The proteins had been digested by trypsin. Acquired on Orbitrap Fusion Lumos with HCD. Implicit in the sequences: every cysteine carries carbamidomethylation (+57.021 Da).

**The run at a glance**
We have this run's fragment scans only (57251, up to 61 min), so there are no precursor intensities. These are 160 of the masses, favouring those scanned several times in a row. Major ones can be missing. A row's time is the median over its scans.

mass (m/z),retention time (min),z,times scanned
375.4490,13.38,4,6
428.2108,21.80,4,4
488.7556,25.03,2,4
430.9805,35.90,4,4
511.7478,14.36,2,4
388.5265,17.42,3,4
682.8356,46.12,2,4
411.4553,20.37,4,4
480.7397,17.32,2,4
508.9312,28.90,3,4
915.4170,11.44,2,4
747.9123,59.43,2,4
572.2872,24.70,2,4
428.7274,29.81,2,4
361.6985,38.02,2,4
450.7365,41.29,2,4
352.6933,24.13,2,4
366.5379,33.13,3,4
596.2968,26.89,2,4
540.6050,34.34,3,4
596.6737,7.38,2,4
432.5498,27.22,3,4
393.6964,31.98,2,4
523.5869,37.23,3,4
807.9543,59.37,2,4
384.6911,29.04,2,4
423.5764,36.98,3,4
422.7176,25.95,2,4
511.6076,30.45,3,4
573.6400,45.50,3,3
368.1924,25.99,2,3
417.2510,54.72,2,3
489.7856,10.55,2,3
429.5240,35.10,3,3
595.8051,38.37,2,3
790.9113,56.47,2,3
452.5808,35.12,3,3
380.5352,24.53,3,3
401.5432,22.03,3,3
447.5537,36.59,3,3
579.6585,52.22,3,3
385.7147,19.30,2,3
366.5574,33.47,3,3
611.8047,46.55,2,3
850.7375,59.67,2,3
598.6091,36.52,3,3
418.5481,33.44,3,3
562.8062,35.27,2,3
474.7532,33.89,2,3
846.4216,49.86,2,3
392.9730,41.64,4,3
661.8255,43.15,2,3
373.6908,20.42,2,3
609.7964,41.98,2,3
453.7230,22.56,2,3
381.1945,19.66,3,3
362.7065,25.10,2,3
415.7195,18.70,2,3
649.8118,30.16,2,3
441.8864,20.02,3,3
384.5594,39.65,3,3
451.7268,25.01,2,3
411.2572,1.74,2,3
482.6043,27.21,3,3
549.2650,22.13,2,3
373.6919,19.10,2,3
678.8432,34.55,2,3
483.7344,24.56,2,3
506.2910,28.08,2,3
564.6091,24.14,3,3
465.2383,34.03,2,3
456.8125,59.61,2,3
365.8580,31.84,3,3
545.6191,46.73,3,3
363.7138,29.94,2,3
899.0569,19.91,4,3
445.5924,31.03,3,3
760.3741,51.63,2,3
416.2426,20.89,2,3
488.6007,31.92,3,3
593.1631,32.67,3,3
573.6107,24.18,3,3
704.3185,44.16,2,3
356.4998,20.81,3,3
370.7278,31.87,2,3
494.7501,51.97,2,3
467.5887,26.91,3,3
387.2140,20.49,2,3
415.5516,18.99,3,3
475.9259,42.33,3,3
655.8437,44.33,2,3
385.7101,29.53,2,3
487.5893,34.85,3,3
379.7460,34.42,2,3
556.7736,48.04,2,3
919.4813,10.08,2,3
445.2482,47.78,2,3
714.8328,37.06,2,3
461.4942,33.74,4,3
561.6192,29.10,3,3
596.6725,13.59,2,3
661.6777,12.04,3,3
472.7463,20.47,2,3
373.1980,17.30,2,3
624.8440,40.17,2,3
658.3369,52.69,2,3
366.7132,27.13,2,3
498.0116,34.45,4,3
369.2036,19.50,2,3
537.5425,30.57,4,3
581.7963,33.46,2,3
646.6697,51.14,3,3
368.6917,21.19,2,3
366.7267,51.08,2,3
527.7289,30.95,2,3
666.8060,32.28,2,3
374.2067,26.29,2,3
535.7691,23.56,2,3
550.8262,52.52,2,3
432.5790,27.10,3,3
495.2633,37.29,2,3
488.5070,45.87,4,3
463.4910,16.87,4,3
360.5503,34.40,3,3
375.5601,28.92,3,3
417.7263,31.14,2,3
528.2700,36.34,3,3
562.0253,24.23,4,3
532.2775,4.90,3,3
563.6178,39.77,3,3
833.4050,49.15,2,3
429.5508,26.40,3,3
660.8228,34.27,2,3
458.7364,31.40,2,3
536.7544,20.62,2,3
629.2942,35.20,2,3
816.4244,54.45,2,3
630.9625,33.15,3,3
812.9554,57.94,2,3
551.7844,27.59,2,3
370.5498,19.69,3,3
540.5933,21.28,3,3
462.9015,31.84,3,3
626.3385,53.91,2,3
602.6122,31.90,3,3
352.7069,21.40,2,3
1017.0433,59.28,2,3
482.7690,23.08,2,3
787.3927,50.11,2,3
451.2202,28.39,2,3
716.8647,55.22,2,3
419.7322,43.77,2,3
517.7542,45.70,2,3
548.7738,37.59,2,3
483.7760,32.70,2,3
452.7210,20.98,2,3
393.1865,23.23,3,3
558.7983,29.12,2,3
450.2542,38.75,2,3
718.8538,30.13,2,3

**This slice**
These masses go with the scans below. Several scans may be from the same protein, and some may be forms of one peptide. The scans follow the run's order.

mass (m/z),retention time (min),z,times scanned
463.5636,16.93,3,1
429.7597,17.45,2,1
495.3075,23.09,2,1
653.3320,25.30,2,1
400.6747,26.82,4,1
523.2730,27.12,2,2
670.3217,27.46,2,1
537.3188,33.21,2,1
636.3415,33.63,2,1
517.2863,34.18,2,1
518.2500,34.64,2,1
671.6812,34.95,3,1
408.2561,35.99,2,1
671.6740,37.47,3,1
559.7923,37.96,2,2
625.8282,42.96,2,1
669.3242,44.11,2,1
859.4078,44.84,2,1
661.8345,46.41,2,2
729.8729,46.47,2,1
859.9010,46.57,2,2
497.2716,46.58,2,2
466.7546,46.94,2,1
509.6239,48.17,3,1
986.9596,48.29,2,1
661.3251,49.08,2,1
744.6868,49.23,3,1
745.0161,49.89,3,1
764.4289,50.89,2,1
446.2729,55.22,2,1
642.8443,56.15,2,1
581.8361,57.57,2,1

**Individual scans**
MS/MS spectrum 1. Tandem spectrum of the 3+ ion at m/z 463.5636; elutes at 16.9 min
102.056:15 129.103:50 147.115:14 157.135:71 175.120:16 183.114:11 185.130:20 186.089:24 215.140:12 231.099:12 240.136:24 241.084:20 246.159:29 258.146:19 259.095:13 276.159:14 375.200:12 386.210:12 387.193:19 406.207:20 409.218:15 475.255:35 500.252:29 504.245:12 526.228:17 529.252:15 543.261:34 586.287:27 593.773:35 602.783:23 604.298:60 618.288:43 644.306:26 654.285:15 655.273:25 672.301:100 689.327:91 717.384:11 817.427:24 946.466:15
Assignments:
102.056,immonium E
157.135,a2
175.120,y1
185.130,b2
186.089,int AN
231.099,int EE-CO
240.136,int EK-H2O
241.084,int EE-H2O
246.159,y2
258.146,int EK
259.095,int EE
375.200,y3
387.193,int EEK
409.218,y7²⁺
504.245,y4
529.252,y9-H2O²⁺
593.773,y10-H2O²⁺
602.783,y10²⁺
618.288,y5
672.301,y6-NH3
689.327,y6
817.427,y7
946.466,y8
Possible identities:
1. ALEEEKANEEAR	0.99
Another precursor seems to contribute: QREEEIEAQEK, 3+, precursor 463.56. Ions: y1 147.115, y2 276.159, y4 475.255, b4 543.261, y5 604.298, y6 717.384

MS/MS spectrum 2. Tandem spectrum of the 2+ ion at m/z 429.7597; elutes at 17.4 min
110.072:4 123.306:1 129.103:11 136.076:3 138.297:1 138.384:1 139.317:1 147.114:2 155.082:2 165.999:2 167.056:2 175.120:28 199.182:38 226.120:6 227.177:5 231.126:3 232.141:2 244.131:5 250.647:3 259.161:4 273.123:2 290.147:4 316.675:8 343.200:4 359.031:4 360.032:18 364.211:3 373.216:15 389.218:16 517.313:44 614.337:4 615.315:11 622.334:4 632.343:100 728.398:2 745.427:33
Assignments:
175.120,y1
199.182,a2
227.177,b2
244.131,int DK
250.647,y4-NH3²⁺
259.161,y4²⁺
273.123,y2-NH3
290.147,y2
316.675,y5²⁺
343.200,int DKV
364.211,y6-H2O²⁺
373.216,y6²⁺
389.218,y3
517.313,y4
614.337,y5-H2O
615.315,y5-NH3
632.343,y5
728.398,y6-NH3
745.427,y6
Possible identities:
1. IIDKVDR	0.99

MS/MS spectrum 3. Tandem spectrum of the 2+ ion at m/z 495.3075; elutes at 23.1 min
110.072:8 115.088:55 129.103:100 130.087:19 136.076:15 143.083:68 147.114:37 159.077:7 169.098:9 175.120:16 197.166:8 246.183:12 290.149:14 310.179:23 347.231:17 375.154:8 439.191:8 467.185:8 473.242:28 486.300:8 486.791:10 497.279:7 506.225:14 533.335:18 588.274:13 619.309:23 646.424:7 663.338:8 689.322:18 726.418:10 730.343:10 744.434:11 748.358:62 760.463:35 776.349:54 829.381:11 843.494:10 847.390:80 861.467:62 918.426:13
Assignments:
129.103,y1-H2O
130.087,y1-NH3
147.114,y1
246.183,y2
347.231,y3
486.300,prec-H2O²⁺
486.791,prec-NH3²⁺
533.335,y5
646.424,y6
726.418,b7-H2O
744.434,b7
760.463,y7
843.494,b8
Possible identities:
1. KTNISVTVK	0.99
Another precursor seems to contribute: AAASTDYYK, 2+, precursor 495.24. Ions: b2 143.083, y2 310.179, y3 473.242, y4 588.274, y5 689.322, y6 776.349, y7 847.390, y8 918.426

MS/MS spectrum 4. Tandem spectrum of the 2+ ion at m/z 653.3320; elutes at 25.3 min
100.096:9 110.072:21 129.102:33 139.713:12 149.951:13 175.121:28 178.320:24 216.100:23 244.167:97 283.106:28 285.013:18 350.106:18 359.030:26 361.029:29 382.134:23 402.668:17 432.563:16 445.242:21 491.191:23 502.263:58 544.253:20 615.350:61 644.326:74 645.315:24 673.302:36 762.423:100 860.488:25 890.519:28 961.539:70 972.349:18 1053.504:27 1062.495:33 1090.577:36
Assignments:
129.102,y1-H2O
244.167,y2
283.106,b3-H2O
445.242,y4
502.263,y5
615.350,y6
644.326,prec-H2O²⁺
673.302,b6-H2O
762.423,y7
890.519,y8
1062.495,b10
Possible identities:
1. EGNDKFLGSNPK	0.99

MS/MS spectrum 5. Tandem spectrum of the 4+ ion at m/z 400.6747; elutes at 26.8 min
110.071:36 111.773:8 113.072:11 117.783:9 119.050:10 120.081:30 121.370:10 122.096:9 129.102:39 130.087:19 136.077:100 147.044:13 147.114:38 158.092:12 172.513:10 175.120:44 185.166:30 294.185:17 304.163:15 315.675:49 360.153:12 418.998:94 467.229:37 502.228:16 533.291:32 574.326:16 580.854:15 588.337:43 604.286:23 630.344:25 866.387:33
Assignments:
110.071,immonium H
120.081,immonium F
136.077,immonium Y
158.092,y1-NH3
175.120,y1
304.163,y2
360.153,y5²⁺
467.229,y3
502.228,y7²⁺
604.286,y4
866.387,y6
Possible identities:
1. GTYQM(ox)HFDHYER	0.99

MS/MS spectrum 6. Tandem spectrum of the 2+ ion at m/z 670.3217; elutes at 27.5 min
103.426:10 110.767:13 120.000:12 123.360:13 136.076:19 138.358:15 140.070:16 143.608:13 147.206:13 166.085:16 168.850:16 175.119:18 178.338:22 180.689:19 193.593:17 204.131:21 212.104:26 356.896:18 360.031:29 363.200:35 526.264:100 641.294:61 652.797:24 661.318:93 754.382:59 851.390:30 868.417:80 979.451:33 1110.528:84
Assignments:
136.076,immonium Y
175.119,y1
212.104,b2-H2O
363.200,y3
526.264,y4
641.294,y5
661.318,prec-H2O²⁺
754.382,y6
851.390,y7-NH3
868.417,y7
979.451,y8-NH3
1110.528,y9
Possible identities:
1. QTNQNLDYSTR	0.99

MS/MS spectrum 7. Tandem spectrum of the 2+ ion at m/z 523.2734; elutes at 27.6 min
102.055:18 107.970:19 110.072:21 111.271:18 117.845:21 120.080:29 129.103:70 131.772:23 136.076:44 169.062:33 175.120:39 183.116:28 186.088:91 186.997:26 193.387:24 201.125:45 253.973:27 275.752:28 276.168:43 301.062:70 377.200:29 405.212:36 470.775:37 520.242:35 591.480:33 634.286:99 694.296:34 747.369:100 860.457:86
Assignments:
102.055,immonium E
169.062,b2-NH3
175.120,y1
186.088,b2
276.168,y2
405.212,y3
520.242,y4
634.286,y5
747.369,y6
860.457,y7
Possible identities:
1. GQIINDETR	0.99

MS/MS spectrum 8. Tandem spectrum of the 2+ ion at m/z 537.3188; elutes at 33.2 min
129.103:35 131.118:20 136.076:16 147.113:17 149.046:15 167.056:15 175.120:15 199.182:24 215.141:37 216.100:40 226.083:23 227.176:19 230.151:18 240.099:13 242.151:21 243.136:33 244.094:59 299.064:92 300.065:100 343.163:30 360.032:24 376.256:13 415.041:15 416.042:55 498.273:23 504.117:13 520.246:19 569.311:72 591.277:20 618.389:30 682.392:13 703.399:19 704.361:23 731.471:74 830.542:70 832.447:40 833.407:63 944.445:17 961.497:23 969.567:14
Assignments:
129.103,y1-H2O
147.113,y1
216.100,a2
226.083,b2-H2O
244.094,b2
343.163,b3
376.256,y3
618.389,y5
731.471,y6
830.542,y7
Possible identities:
1. NEVLEITKK	0.99

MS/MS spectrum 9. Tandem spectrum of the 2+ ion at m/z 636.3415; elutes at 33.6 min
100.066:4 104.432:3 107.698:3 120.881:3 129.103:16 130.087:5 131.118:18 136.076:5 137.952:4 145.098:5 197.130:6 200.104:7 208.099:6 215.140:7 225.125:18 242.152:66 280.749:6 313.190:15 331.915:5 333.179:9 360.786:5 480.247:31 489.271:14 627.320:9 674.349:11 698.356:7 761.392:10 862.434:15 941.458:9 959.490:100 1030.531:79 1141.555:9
Assignments:
129.103,y1-H2O
130.087,y1-NH3
200.104,int QA
225.125,b2-NH3
242.152,b2
313.190,b3
333.179,y3
480.247,y10²⁺
489.271,y5
674.349,y7
761.392,y8
862.434,y9
959.490,y10
1030.531,y11
1141.555,y12-NH3
Possible identities:
1. IQAPTSNAGVADK	0.99

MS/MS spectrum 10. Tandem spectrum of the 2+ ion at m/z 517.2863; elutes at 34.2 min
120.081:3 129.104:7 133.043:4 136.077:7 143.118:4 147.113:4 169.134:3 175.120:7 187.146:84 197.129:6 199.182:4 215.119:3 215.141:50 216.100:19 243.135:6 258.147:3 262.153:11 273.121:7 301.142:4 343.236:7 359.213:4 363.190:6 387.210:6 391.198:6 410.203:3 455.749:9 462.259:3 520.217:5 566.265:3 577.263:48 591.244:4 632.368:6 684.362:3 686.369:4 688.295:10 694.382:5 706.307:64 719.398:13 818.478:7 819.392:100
Assignments:
129.104,y1-H2O
147.113,y1
216.100,b2
363.190,y3
462.259,y4
632.368,y6
719.398,y7
Possible identities:
1. TNVSAVVTDK	0.90

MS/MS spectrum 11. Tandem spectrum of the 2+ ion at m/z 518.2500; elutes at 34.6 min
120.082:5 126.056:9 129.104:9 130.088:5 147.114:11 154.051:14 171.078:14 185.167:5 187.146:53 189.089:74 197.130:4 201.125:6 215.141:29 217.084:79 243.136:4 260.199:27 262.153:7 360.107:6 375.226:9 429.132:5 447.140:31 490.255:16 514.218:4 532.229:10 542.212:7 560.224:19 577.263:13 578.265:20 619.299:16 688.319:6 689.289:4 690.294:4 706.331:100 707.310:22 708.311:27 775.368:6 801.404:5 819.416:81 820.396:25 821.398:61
Assignments:
129.104,y1-H2O
130.088,y1-NH3
147.114,y1
189.089,a2
201.125,int IS
215.141,int EI-CO
217.084,b2
243.136,int EI
260.199,y2
360.107,int EDD
375.226,y3
447.140,int SEDD
490.255,y4
619.299,y5
688.319,y6-H2O
706.331,y6
801.404,y7-H2O
819.416,y7
Possible identities:
1. SEISEDDIK	0.99

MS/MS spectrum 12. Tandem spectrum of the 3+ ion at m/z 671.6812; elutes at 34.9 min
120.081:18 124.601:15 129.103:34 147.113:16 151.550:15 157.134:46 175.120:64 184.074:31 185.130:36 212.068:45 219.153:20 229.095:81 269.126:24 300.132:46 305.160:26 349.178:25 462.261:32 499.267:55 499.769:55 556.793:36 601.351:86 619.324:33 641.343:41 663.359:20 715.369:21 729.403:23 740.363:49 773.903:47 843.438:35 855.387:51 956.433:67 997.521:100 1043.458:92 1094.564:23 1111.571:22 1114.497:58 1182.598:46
Assignments:
120.081,immonium F
157.134,a2
175.120,y1
185.130,b2
269.126,int NPG
300.132,int GNQ
499.267,y9²⁺
499.769,y9²⁺ isotope
601.351,y5
641.343,y12²⁺
729.403,y6
843.438,y7
997.521,y9
1094.564,b11-H2O
1111.571,y10
1182.598,y11
Possible identities:
1. IAGNNNFVANPGNQPSNKR isolated at M+1	0.98

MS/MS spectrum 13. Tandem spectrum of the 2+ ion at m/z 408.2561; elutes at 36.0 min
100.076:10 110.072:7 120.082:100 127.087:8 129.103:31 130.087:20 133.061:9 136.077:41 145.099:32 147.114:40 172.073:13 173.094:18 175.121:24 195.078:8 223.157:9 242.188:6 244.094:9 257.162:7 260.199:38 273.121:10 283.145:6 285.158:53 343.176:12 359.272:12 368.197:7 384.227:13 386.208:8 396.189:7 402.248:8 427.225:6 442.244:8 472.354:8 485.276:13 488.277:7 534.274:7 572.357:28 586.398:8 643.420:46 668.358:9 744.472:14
Assignments:
129.103,y1-H2O
130.087,y1-NH3
145.099,a2
147.114,y1
173.094,b2
242.188,y2-H2O
260.199,y2
273.121,int TGN
285.158,int GNL
359.272,y3
384.227,int GNLV
386.208,int TGNL
472.354,y4
586.398,y5
643.420,y6
744.472,y7
Possible identities:
1. ATGNLVLK	0.99

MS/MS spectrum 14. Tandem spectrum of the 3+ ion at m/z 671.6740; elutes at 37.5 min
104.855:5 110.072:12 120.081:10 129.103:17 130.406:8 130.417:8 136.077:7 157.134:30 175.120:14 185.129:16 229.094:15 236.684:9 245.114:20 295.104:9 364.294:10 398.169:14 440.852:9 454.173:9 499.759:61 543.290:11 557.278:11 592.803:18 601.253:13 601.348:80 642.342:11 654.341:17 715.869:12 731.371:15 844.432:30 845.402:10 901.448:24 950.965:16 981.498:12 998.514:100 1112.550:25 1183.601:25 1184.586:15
Assignments:
120.081,immonium F
157.134,a2
175.120,y1
185.129,b2
229.094,int NN
398.169,int PGNQ(deam)
499.759,y9²⁺
601.348,y5
844.432,y7
901.448,b9
981.498,y9-NH3
998.514,y9
1112.550,b11
1183.601,y11
Possible identities:
1. IAGNNNFVANPGNQ(deam)PSNKR	0.60
2. IAGNNNFVANPGN(deam)QPSNKR	0.30
Same sequence; the site is what is uncertain.

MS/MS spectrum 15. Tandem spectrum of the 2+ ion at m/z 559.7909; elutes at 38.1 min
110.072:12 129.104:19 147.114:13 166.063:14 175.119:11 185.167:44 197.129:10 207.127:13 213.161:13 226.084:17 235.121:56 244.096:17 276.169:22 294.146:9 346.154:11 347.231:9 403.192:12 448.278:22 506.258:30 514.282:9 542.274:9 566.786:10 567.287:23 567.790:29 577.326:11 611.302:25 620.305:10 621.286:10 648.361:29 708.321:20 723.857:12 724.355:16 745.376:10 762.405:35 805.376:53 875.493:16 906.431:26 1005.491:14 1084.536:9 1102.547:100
Assignments:
129.104,y1-H2O
147.114,y1
226.084,b2-H2O
244.096,b2
347.231,y3
448.278,y4
577.326,y5
648.361,y6
745.376,y7-NH3
762.405,y7
875.493,y8
Possible identities:
1. ENLNAETSLK	0.99
Another precursor seems to contribute: VLQPHPVTPSDTETR, 3+, precursor 559.63. Ions: y1 175.119, b2 213.161, y2 276.169, y4 506.258, y5 621.286, y6 708.321, y7 805.376, y9 1005.491, y10 1102.547

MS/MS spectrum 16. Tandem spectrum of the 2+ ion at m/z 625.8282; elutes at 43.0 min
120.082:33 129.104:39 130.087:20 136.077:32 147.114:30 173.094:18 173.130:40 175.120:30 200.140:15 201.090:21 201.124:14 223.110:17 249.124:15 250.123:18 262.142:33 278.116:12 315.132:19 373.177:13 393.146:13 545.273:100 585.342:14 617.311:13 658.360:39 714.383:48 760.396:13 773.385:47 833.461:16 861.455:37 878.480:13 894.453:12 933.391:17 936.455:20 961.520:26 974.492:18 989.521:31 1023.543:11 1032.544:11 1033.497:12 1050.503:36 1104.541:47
Assignments:
120.082,immonium F
129.104,y1-H2O
130.087,y1-NH3
147.114,y1
173.130,a2
201.124,b2
262.142,y2
373.177,y3-NH3
585.342,b5
617.311,prec-NH3²⁺
714.383,b6
833.461,a7
861.455,b7
961.520,a8
989.521,b8
1033.497,y8-NH3
1104.541,b9
Possible identities:
1. SLIRDEFQDK	0.99

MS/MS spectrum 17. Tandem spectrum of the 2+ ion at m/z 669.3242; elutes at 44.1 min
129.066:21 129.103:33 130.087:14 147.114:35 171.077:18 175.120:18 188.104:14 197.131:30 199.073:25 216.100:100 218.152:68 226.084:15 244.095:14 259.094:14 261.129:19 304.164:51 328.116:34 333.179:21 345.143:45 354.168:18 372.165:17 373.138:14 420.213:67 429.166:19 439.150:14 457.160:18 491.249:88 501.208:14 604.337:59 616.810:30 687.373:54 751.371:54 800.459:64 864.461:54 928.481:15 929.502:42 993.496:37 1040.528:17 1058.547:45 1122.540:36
Assignments:
129.103,y1-H2O
130.087,y1-NH3
147.114,y1
188.104,a2
199.073,b2-NH3
216.100,b2
218.152,y2
226.084,int NE-H2O
244.095,int NE
259.094,int EE
261.129,int LM(ox)
328.116,b3-NH3
333.179,y3
345.143,b3
373.138,int NEE
420.213,y4
457.160,b4-NH3
491.249,y5
604.337,y6
687.373,y7-CH4SO
751.371,y7
800.459,y8-CH4SO
864.461,y8
929.502,y9-CH4SO
993.496,y9
1058.547,y10-CH4SO
1122.540,y10
Possible identities:
1. TNEELM(ox)IASDAK	0.99

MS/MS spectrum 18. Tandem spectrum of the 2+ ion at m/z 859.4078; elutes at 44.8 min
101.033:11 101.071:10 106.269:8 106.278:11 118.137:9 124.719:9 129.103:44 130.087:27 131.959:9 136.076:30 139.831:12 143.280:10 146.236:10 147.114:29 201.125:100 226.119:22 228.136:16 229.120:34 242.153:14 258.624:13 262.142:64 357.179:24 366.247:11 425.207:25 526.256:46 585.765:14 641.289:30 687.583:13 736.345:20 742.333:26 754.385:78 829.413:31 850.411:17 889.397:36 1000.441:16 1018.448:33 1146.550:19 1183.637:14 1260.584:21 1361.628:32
Assignments:
101.071,immonium Q
129.103,y1-H2O
130.087,y1-NH3
136.076,immonium Y
147.114,y1
201.125,a2
229.120,b2
242.153,int LQ
262.142,y2
357.179,b3
425.207,y3
526.256,y4
641.289,y5
736.345,y12-H2O²⁺
742.333,y6
829.413,b7
850.411,prec-H2O²⁺
889.397,y7
1000.441,y8-H2O
1018.448,y8
1146.550,y9
1260.584,y10
1361.628,y11
Possible identities:
1. DLQTNKEFTDTYDK	0.99

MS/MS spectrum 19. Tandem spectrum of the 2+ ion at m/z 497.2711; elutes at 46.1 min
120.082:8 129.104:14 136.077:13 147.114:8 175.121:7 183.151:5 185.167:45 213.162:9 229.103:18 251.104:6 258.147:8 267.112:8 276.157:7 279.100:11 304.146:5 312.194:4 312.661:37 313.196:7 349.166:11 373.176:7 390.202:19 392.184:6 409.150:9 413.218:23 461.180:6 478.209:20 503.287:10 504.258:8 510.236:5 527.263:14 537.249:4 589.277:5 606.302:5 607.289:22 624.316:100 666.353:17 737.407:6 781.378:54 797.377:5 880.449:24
Assignments:
129.104,y1-H2O
136.077,immonium Y
147.114,y1
185.167,a2
213.162,b2
258.147,y2-H2O
276.157,y2
373.176,y3-NH3
390.202,y3
392.184,int DYL
503.287,y4
666.353,y5
781.378,y6
880.449,y7
Possible identities:
1. IVDYLNEK	0.99

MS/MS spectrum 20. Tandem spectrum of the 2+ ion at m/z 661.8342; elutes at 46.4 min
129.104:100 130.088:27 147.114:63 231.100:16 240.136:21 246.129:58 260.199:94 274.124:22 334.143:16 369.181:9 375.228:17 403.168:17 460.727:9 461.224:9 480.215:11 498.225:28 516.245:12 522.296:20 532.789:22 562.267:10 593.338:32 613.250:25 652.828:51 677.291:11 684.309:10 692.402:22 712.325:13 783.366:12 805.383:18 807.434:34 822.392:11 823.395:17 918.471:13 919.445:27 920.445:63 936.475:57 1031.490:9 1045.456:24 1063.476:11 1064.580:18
Assignments:
129.104,y1-H2O
130.088,y1-NH3
147.114,y1
231.100,a2
260.199,y2
334.143,int AFD
369.181,b3-H2O
375.228,y3
498.225,b4-H2O
522.296,y4
532.789,y9²⁺
593.338,y5
613.250,b5-H2O
652.828,prec-H2O²⁺
692.402,y6
712.325,b6-H2O
783.366,b7-H2O
807.434,y7
918.471,y8-H2O
919.445,y8-NH3
936.475,y8
1045.456,b9-H2O
1063.476,b9
1064.580,y9
Possible identities:
1. EEKEDVAFDIK	0.99

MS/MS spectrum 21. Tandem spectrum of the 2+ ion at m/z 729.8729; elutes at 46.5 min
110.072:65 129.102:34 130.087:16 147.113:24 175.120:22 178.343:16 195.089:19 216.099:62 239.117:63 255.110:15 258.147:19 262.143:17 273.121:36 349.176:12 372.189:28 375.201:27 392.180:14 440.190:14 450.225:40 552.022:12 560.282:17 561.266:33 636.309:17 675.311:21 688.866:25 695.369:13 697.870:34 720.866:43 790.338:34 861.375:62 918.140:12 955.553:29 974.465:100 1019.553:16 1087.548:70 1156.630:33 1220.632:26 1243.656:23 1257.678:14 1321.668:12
Assignments:
110.072,immonium H
129.102,y1-H2O
130.087,y1-NH3
147.113,y1
239.117,b2
262.143,y2
349.176,y3
392.180,b7²⁺
440.190,b4
450.225,y4
636.309,b6
697.870,prec-CH4SO²⁺
720.866,prec-H2O²⁺
955.553,y9-CH4SO
1019.553,y9
1156.630,y11-CH4SO
1220.632,y11
1257.678,y12-CH4SO
1321.668,y12
Possible identities:
1. HTSNPVM(ox)LITSDK	0.99

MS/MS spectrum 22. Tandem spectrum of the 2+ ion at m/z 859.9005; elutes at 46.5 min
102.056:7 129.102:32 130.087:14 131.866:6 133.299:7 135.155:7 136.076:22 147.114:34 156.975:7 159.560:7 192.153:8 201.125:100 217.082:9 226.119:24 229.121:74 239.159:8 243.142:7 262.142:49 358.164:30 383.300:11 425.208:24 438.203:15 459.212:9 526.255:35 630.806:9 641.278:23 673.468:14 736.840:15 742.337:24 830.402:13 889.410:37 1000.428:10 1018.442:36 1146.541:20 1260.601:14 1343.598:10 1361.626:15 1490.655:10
Against scan 18, the neutral mass is about 0.99 Da heavier. Recurring here: that scan's y4, y5, y6, y7, y8, y9, y10 and y11. Shifted by that mass: scan 18's b3 to 358.164, b7 to 830.402.
Assignments:
102.056,immonium E
129.102,y1-H2O
130.087,y1-NH3
136.076,immonium Y
147.114,y1
201.125,a2
217.082,int TD
229.121,b2
262.142,y2
358.164,b3
425.208,y3
459.212,b4
526.255,y4
630.806,y10²⁺
641.278,y5
736.840,y12-H2O²⁺
742.337,y6
830.402,b7
889.410,y7
1000.428,y8-H2O
1018.442,y8
1146.541,y9
1260.601,y10
1361.626,y11
1490.655,y12
Possible identities:
1. DLQ(deam)TNKEFTDTYDK	0.99

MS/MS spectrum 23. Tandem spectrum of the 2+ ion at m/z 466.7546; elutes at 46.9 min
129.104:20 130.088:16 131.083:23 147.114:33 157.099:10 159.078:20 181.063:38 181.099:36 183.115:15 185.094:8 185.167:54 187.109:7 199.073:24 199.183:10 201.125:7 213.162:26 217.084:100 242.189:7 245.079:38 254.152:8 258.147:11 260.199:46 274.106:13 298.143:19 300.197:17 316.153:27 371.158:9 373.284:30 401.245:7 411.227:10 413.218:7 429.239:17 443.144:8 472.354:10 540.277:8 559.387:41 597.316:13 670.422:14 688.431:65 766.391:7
Assignments:
129.104,y1-H2O
130.088,y1-NH3
147.114,y1
185.167,int VI-CO
187.109,int SV
213.162,int VI
217.084,a2
242.189,y2-H2O
245.079,b2
260.199,y2
298.143,int ESV-H2O
300.197,int SVI
316.153,int ESV
373.284,y3
429.239,int ESVI
443.144,b4-H2O
472.354,y4
559.387,y5
670.422,y6-H2O
688.431,y6
Possible identities:
1. DEESVILK	0.99

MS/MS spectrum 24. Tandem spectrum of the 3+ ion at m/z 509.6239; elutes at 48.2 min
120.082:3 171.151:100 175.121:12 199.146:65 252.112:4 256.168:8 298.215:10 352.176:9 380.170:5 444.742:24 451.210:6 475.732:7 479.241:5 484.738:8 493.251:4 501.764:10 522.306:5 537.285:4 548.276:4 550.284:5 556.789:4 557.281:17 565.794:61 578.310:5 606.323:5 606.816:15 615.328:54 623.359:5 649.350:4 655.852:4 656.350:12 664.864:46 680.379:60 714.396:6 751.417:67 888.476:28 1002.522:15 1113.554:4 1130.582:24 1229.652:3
Assignments:
120.082,immonium F
171.151,a2
175.121,y1
199.146,b2
252.112,int NH
256.168,int VVG
298.215,b3
380.170,int GANH
444.742,y8²⁺
493.251,y9-NH3²⁺
501.764,y9²⁺
522.306,y4
537.285,y10²⁺
556.789,y11-H2O²⁺
557.281,y11-NH3²⁺
565.794,y11²⁺
606.816,y12-NH3²⁺
615.328,y12²⁺
623.359,y5
655.852,y13-H2O²⁺
656.350,y13-NH3²⁺
664.864,y13²⁺
680.379,y6
714.396,y14²⁺
751.417,y7
888.476,y8
1002.522,y9
1113.554,y11-NH3
1130.582,y11
1229.652,y12
Possible identities:
1. VVVVGANHAGTSFIR	0.99

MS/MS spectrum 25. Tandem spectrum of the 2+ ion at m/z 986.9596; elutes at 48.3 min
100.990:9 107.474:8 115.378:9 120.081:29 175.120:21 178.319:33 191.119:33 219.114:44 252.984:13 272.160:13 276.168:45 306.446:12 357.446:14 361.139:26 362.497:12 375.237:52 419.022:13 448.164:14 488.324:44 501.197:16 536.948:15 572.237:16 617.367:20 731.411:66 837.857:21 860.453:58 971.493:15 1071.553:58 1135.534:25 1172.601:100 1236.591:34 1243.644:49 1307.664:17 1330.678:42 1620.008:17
Assignments:
120.081,immonium F
175.120,y1
191.119,a2
219.114,b2
276.168,y2
361.139,int TGSD
375.237,y3
488.324,y4
501.197,int QENE
617.367,y5
731.411,y6
860.453,y7
971.493,y8-NH3
1071.553,y9-CH4SO
1135.534,y9
1172.601,y10-CH4SO
1236.591,y10
1243.644,y11-CH4SO
Possible identities:
1. FATGSDSATM(ox)QENELVTR	0.99

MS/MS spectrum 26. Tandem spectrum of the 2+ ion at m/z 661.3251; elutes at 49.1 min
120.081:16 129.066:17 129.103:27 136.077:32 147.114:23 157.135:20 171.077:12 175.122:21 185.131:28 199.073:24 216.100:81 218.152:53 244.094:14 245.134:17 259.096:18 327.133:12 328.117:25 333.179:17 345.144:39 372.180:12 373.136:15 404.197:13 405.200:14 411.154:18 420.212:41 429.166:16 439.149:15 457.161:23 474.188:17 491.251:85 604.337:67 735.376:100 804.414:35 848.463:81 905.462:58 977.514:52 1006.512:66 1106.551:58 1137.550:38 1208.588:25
Against scan 17, the neutral mass is about 16.00 Da lighter. The peaks in common include scan 17's b2, b3, y1, y2, y3, y4, y5 and y6. Shifted by that mass: scan 17's y7 to 735.376, y8 to 848.463, y9 to 977.514, y10 to 1106.551.
Assignments:
129.103,y1-H2O
147.114,y1
157.135,int IA-CO
185.131,int IA
199.073,b2-NH3
216.100,b2
218.152,y2
244.094,int NE
245.134,int LM
259.096,int EE
327.133,b3-H2O
328.117,b3-NH3
333.179,y3
345.144,b3
372.180,int EEL
373.136,int NEE
420.212,y4
457.161,b4-NH3
474.188,b4
491.251,y5
604.337,y6
735.376,y7
848.463,y8
977.514,y9
1106.551,y10
Possible identities:
1. TNEELMIASDAK	0.99

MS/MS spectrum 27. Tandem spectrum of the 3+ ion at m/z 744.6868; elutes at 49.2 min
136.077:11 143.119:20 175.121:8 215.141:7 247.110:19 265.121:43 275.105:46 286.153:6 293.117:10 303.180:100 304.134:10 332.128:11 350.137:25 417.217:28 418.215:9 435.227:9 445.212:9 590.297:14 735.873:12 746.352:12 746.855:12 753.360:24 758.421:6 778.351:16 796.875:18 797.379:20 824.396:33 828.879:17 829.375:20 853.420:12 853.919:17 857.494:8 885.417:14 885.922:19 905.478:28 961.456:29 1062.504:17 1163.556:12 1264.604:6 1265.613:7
Assignments:
136.077,immonium Y
175.121,y1
215.141,int LT
265.121,a2
275.105,b2-H2O
286.153,y2-NH3
293.117,b2
303.180,y2
332.128,b3-H2O
350.137,b3
445.212,b4-H2O
590.297,y5
746.352,y14-CH4SO²⁺
746.855,y14-CH4SO²⁺ isotope
753.360,y6
778.351,y14²⁺
796.875,y15-CH4SO²⁺
797.379,y15-CH4SO²⁺ isotope
824.396,y7
828.879,y15²⁺
829.375,y15²⁺ isotope
853.420,y16-CH4SO²⁺
853.919,y16-CH4SO²⁺ isotope
885.417,y16²⁺
885.922,y16²⁺ isotope
961.456,y8
1062.504,y9
1163.556,y10
1264.604,y11
1265.613,y11 isotope
Possible identities:
1. EYGILTGSM(ox)TTTHAYTADQR	0.99

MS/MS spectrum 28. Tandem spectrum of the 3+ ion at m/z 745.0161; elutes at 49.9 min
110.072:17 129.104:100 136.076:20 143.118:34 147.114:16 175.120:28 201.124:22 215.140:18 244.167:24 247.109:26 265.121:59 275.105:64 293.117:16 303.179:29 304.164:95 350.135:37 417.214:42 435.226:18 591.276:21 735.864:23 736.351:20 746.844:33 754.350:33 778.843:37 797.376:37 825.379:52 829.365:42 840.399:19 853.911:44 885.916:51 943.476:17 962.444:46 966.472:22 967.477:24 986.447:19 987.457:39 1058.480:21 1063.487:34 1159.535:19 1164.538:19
Compared with scan 27, this peptide measures about 0.99 Da heavier. The peaks in common include scan 27's b2, b3 and y1. Shifted by that mass: scan 27's y2 to 304.164, y5 to 591.276, y6 to 754.350, y7 to 825.379, y8 to 962.444.
Assignments:
110.072,immonium H
136.076,immonium Y
175.120,y1
215.140,int LT
265.121,a2
275.105,b2-H2O
293.117,b2
304.164,y2
350.135,b3
591.276,y5
746.844,y14-CH4SO²⁺
754.350,y6
778.843,y14²⁺
825.379,y7
829.365,y15²⁺
853.911,y16-CH4SO²⁺
885.916,y16²⁺
962.444,y8
1063.487,y9
1164.538,y10
Possible identities:
1. EYGILTGSM(ox)TTTHAYTADQ(deam)R	0.98

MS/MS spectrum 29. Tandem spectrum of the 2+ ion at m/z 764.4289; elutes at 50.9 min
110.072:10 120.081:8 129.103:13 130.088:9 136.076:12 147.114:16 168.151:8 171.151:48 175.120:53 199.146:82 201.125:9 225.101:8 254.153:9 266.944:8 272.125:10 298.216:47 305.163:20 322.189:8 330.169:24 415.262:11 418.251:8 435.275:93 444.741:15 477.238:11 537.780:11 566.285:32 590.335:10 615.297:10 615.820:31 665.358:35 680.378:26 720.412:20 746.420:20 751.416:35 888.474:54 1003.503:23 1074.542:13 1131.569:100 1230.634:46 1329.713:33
Against scan 24, this peptide measures about 0.99 Da heavier. The peaks in common include scan 24's b2, b3, y1, y6, y7, y8 and y8²⁺. Moved by the same mass, divided by the ion's charge: that scan's y9 to 1003.503, y10²⁺ to 537.780, y11 to 1131.569, y11²⁺ to 566.285, y12 to 1230.634.
Assignments:
110.072,immonium H
120.081,immonium F
171.151,a2
175.120,y1
199.146,b2
298.216,b3
418.251,y3-NH3
435.275,y3
444.741,y8²⁺
537.780,y10²⁺
566.285,y11²⁺
615.820,y12²⁺
665.358,y13²⁺
680.378,y6
751.416,y7
888.474,y8
1003.503,y9
1074.542,y10
1131.569,y11
1230.634,y12
1329.713,y13
Possible identities:
1. VVVVGAN(deam)HAGTSFIR	0.98

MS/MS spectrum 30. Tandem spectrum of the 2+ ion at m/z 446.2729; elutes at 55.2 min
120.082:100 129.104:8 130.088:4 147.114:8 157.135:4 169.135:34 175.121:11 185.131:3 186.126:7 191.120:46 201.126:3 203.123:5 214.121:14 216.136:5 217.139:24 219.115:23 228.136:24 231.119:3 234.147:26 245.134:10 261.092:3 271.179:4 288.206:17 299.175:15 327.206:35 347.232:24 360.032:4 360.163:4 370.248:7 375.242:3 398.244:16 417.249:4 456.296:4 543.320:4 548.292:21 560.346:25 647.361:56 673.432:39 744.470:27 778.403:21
Assignments:
120.082,immonium F
129.104,y1-H2O
130.088,y1-NH3
147.114,y1
157.135,int AI-CO
185.131,int AI
186.126,int NV-CO
191.120,a2
201.126,int IS
214.121,int NV
216.136,y2-H2O
219.115,b2
228.136,int IN
234.147,y2
299.175,int AIN
327.206,int INV
347.232,y3
398.244,int AINV
543.320,y5-NH3
560.346,y5
673.432,y6
744.470,y7
Possible identities:
1. FAINVISK	0.99

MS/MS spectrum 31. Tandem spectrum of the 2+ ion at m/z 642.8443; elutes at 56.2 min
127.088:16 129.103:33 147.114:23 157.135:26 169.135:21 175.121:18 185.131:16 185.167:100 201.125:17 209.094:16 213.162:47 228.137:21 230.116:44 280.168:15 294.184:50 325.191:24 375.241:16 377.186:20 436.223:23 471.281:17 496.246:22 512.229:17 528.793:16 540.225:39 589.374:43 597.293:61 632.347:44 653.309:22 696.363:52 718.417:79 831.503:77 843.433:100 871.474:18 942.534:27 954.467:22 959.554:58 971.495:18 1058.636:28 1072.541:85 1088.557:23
Assignments:
129.103,y1-H2O
147.114,y1
185.167,a2
201.125,int VT
213.162,b2
230.116,int TQ
294.184,y2
377.186,int TQF
496.246,y4
597.293,y5
696.363,y6
843.433,y7
954.467,y8-NH3
971.495,y8
1072.541,y9
Possible identities:
1. LVTQFVTSDFK	0.90

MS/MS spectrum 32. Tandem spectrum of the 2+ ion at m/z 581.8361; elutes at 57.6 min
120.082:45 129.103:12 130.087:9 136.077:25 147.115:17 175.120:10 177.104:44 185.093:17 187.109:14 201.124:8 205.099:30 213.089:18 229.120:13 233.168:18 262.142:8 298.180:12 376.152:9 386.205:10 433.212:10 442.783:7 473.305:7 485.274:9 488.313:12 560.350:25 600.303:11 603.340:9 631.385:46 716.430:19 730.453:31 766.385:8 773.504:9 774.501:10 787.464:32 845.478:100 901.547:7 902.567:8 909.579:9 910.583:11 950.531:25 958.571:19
Assignments:
120.082,immonium F
129.103,y1-H2O
130.087,y1-NH3
147.115,y1
177.104,a2
201.124,int ID-CO
205.099,b2
229.120,int ID
386.205,int ASNL
433.212,b4
473.305,y4
560.350,y5
631.385,y6
730.453,y7
845.478,y8
958.571,y9
Possible identities:
1. GFIDVASNLVK	0.90

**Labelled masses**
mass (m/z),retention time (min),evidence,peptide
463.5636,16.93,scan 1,ALEEEKANEEAR
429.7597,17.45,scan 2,IIDKVDR
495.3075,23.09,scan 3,KTNISVTVK
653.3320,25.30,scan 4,EGNDKFLGSNPK
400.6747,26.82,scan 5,GTYQM(ox)HFDHYER
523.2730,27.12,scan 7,GQIINDETR
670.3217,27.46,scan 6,QTNQNLDYSTR
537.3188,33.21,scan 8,NEVLEITKK
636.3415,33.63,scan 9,IQAPTSNAGVADK
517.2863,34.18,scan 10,TNVSAVVTDK
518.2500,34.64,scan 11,SEISEDDIK
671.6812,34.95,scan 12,IAGNNNFVANPGNQPSNKR isolated at M+1
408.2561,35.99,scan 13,ATGNLVLK
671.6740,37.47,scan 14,IAGNNNFVANPGNQ(deam)PSNKR (site uncertain)
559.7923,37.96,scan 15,ENLNAETSLK
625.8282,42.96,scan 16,SLIRDEFQDK
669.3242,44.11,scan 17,TNEELM(ox)IASDAK
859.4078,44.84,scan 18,DLQTNKEFTDTYDK
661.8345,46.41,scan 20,EEKEDVAFDIK
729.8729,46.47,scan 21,HTSNPVM(ox)LITSDK
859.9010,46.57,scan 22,DLQ(deam)TNKEFTDTYDK
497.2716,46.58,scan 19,IVDYLNEK
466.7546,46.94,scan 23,DEESVILK
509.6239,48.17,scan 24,VVVVGANHAGTSFIR
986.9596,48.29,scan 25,FATGSDSATM(ox)QENELVTR
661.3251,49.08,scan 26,TNEELMIASDAK
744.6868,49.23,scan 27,EYGILTGSM(ox)TTTHAYTADQR
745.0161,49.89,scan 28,EYGILTGSM(ox)TTTHAYTADQ(deam)R
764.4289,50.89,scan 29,VVVVGAN(deam)HAGTSFIR
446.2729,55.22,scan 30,FAINVISK
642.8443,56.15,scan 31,LVTQFVTSDFK
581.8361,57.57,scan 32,GFIDVASNLVK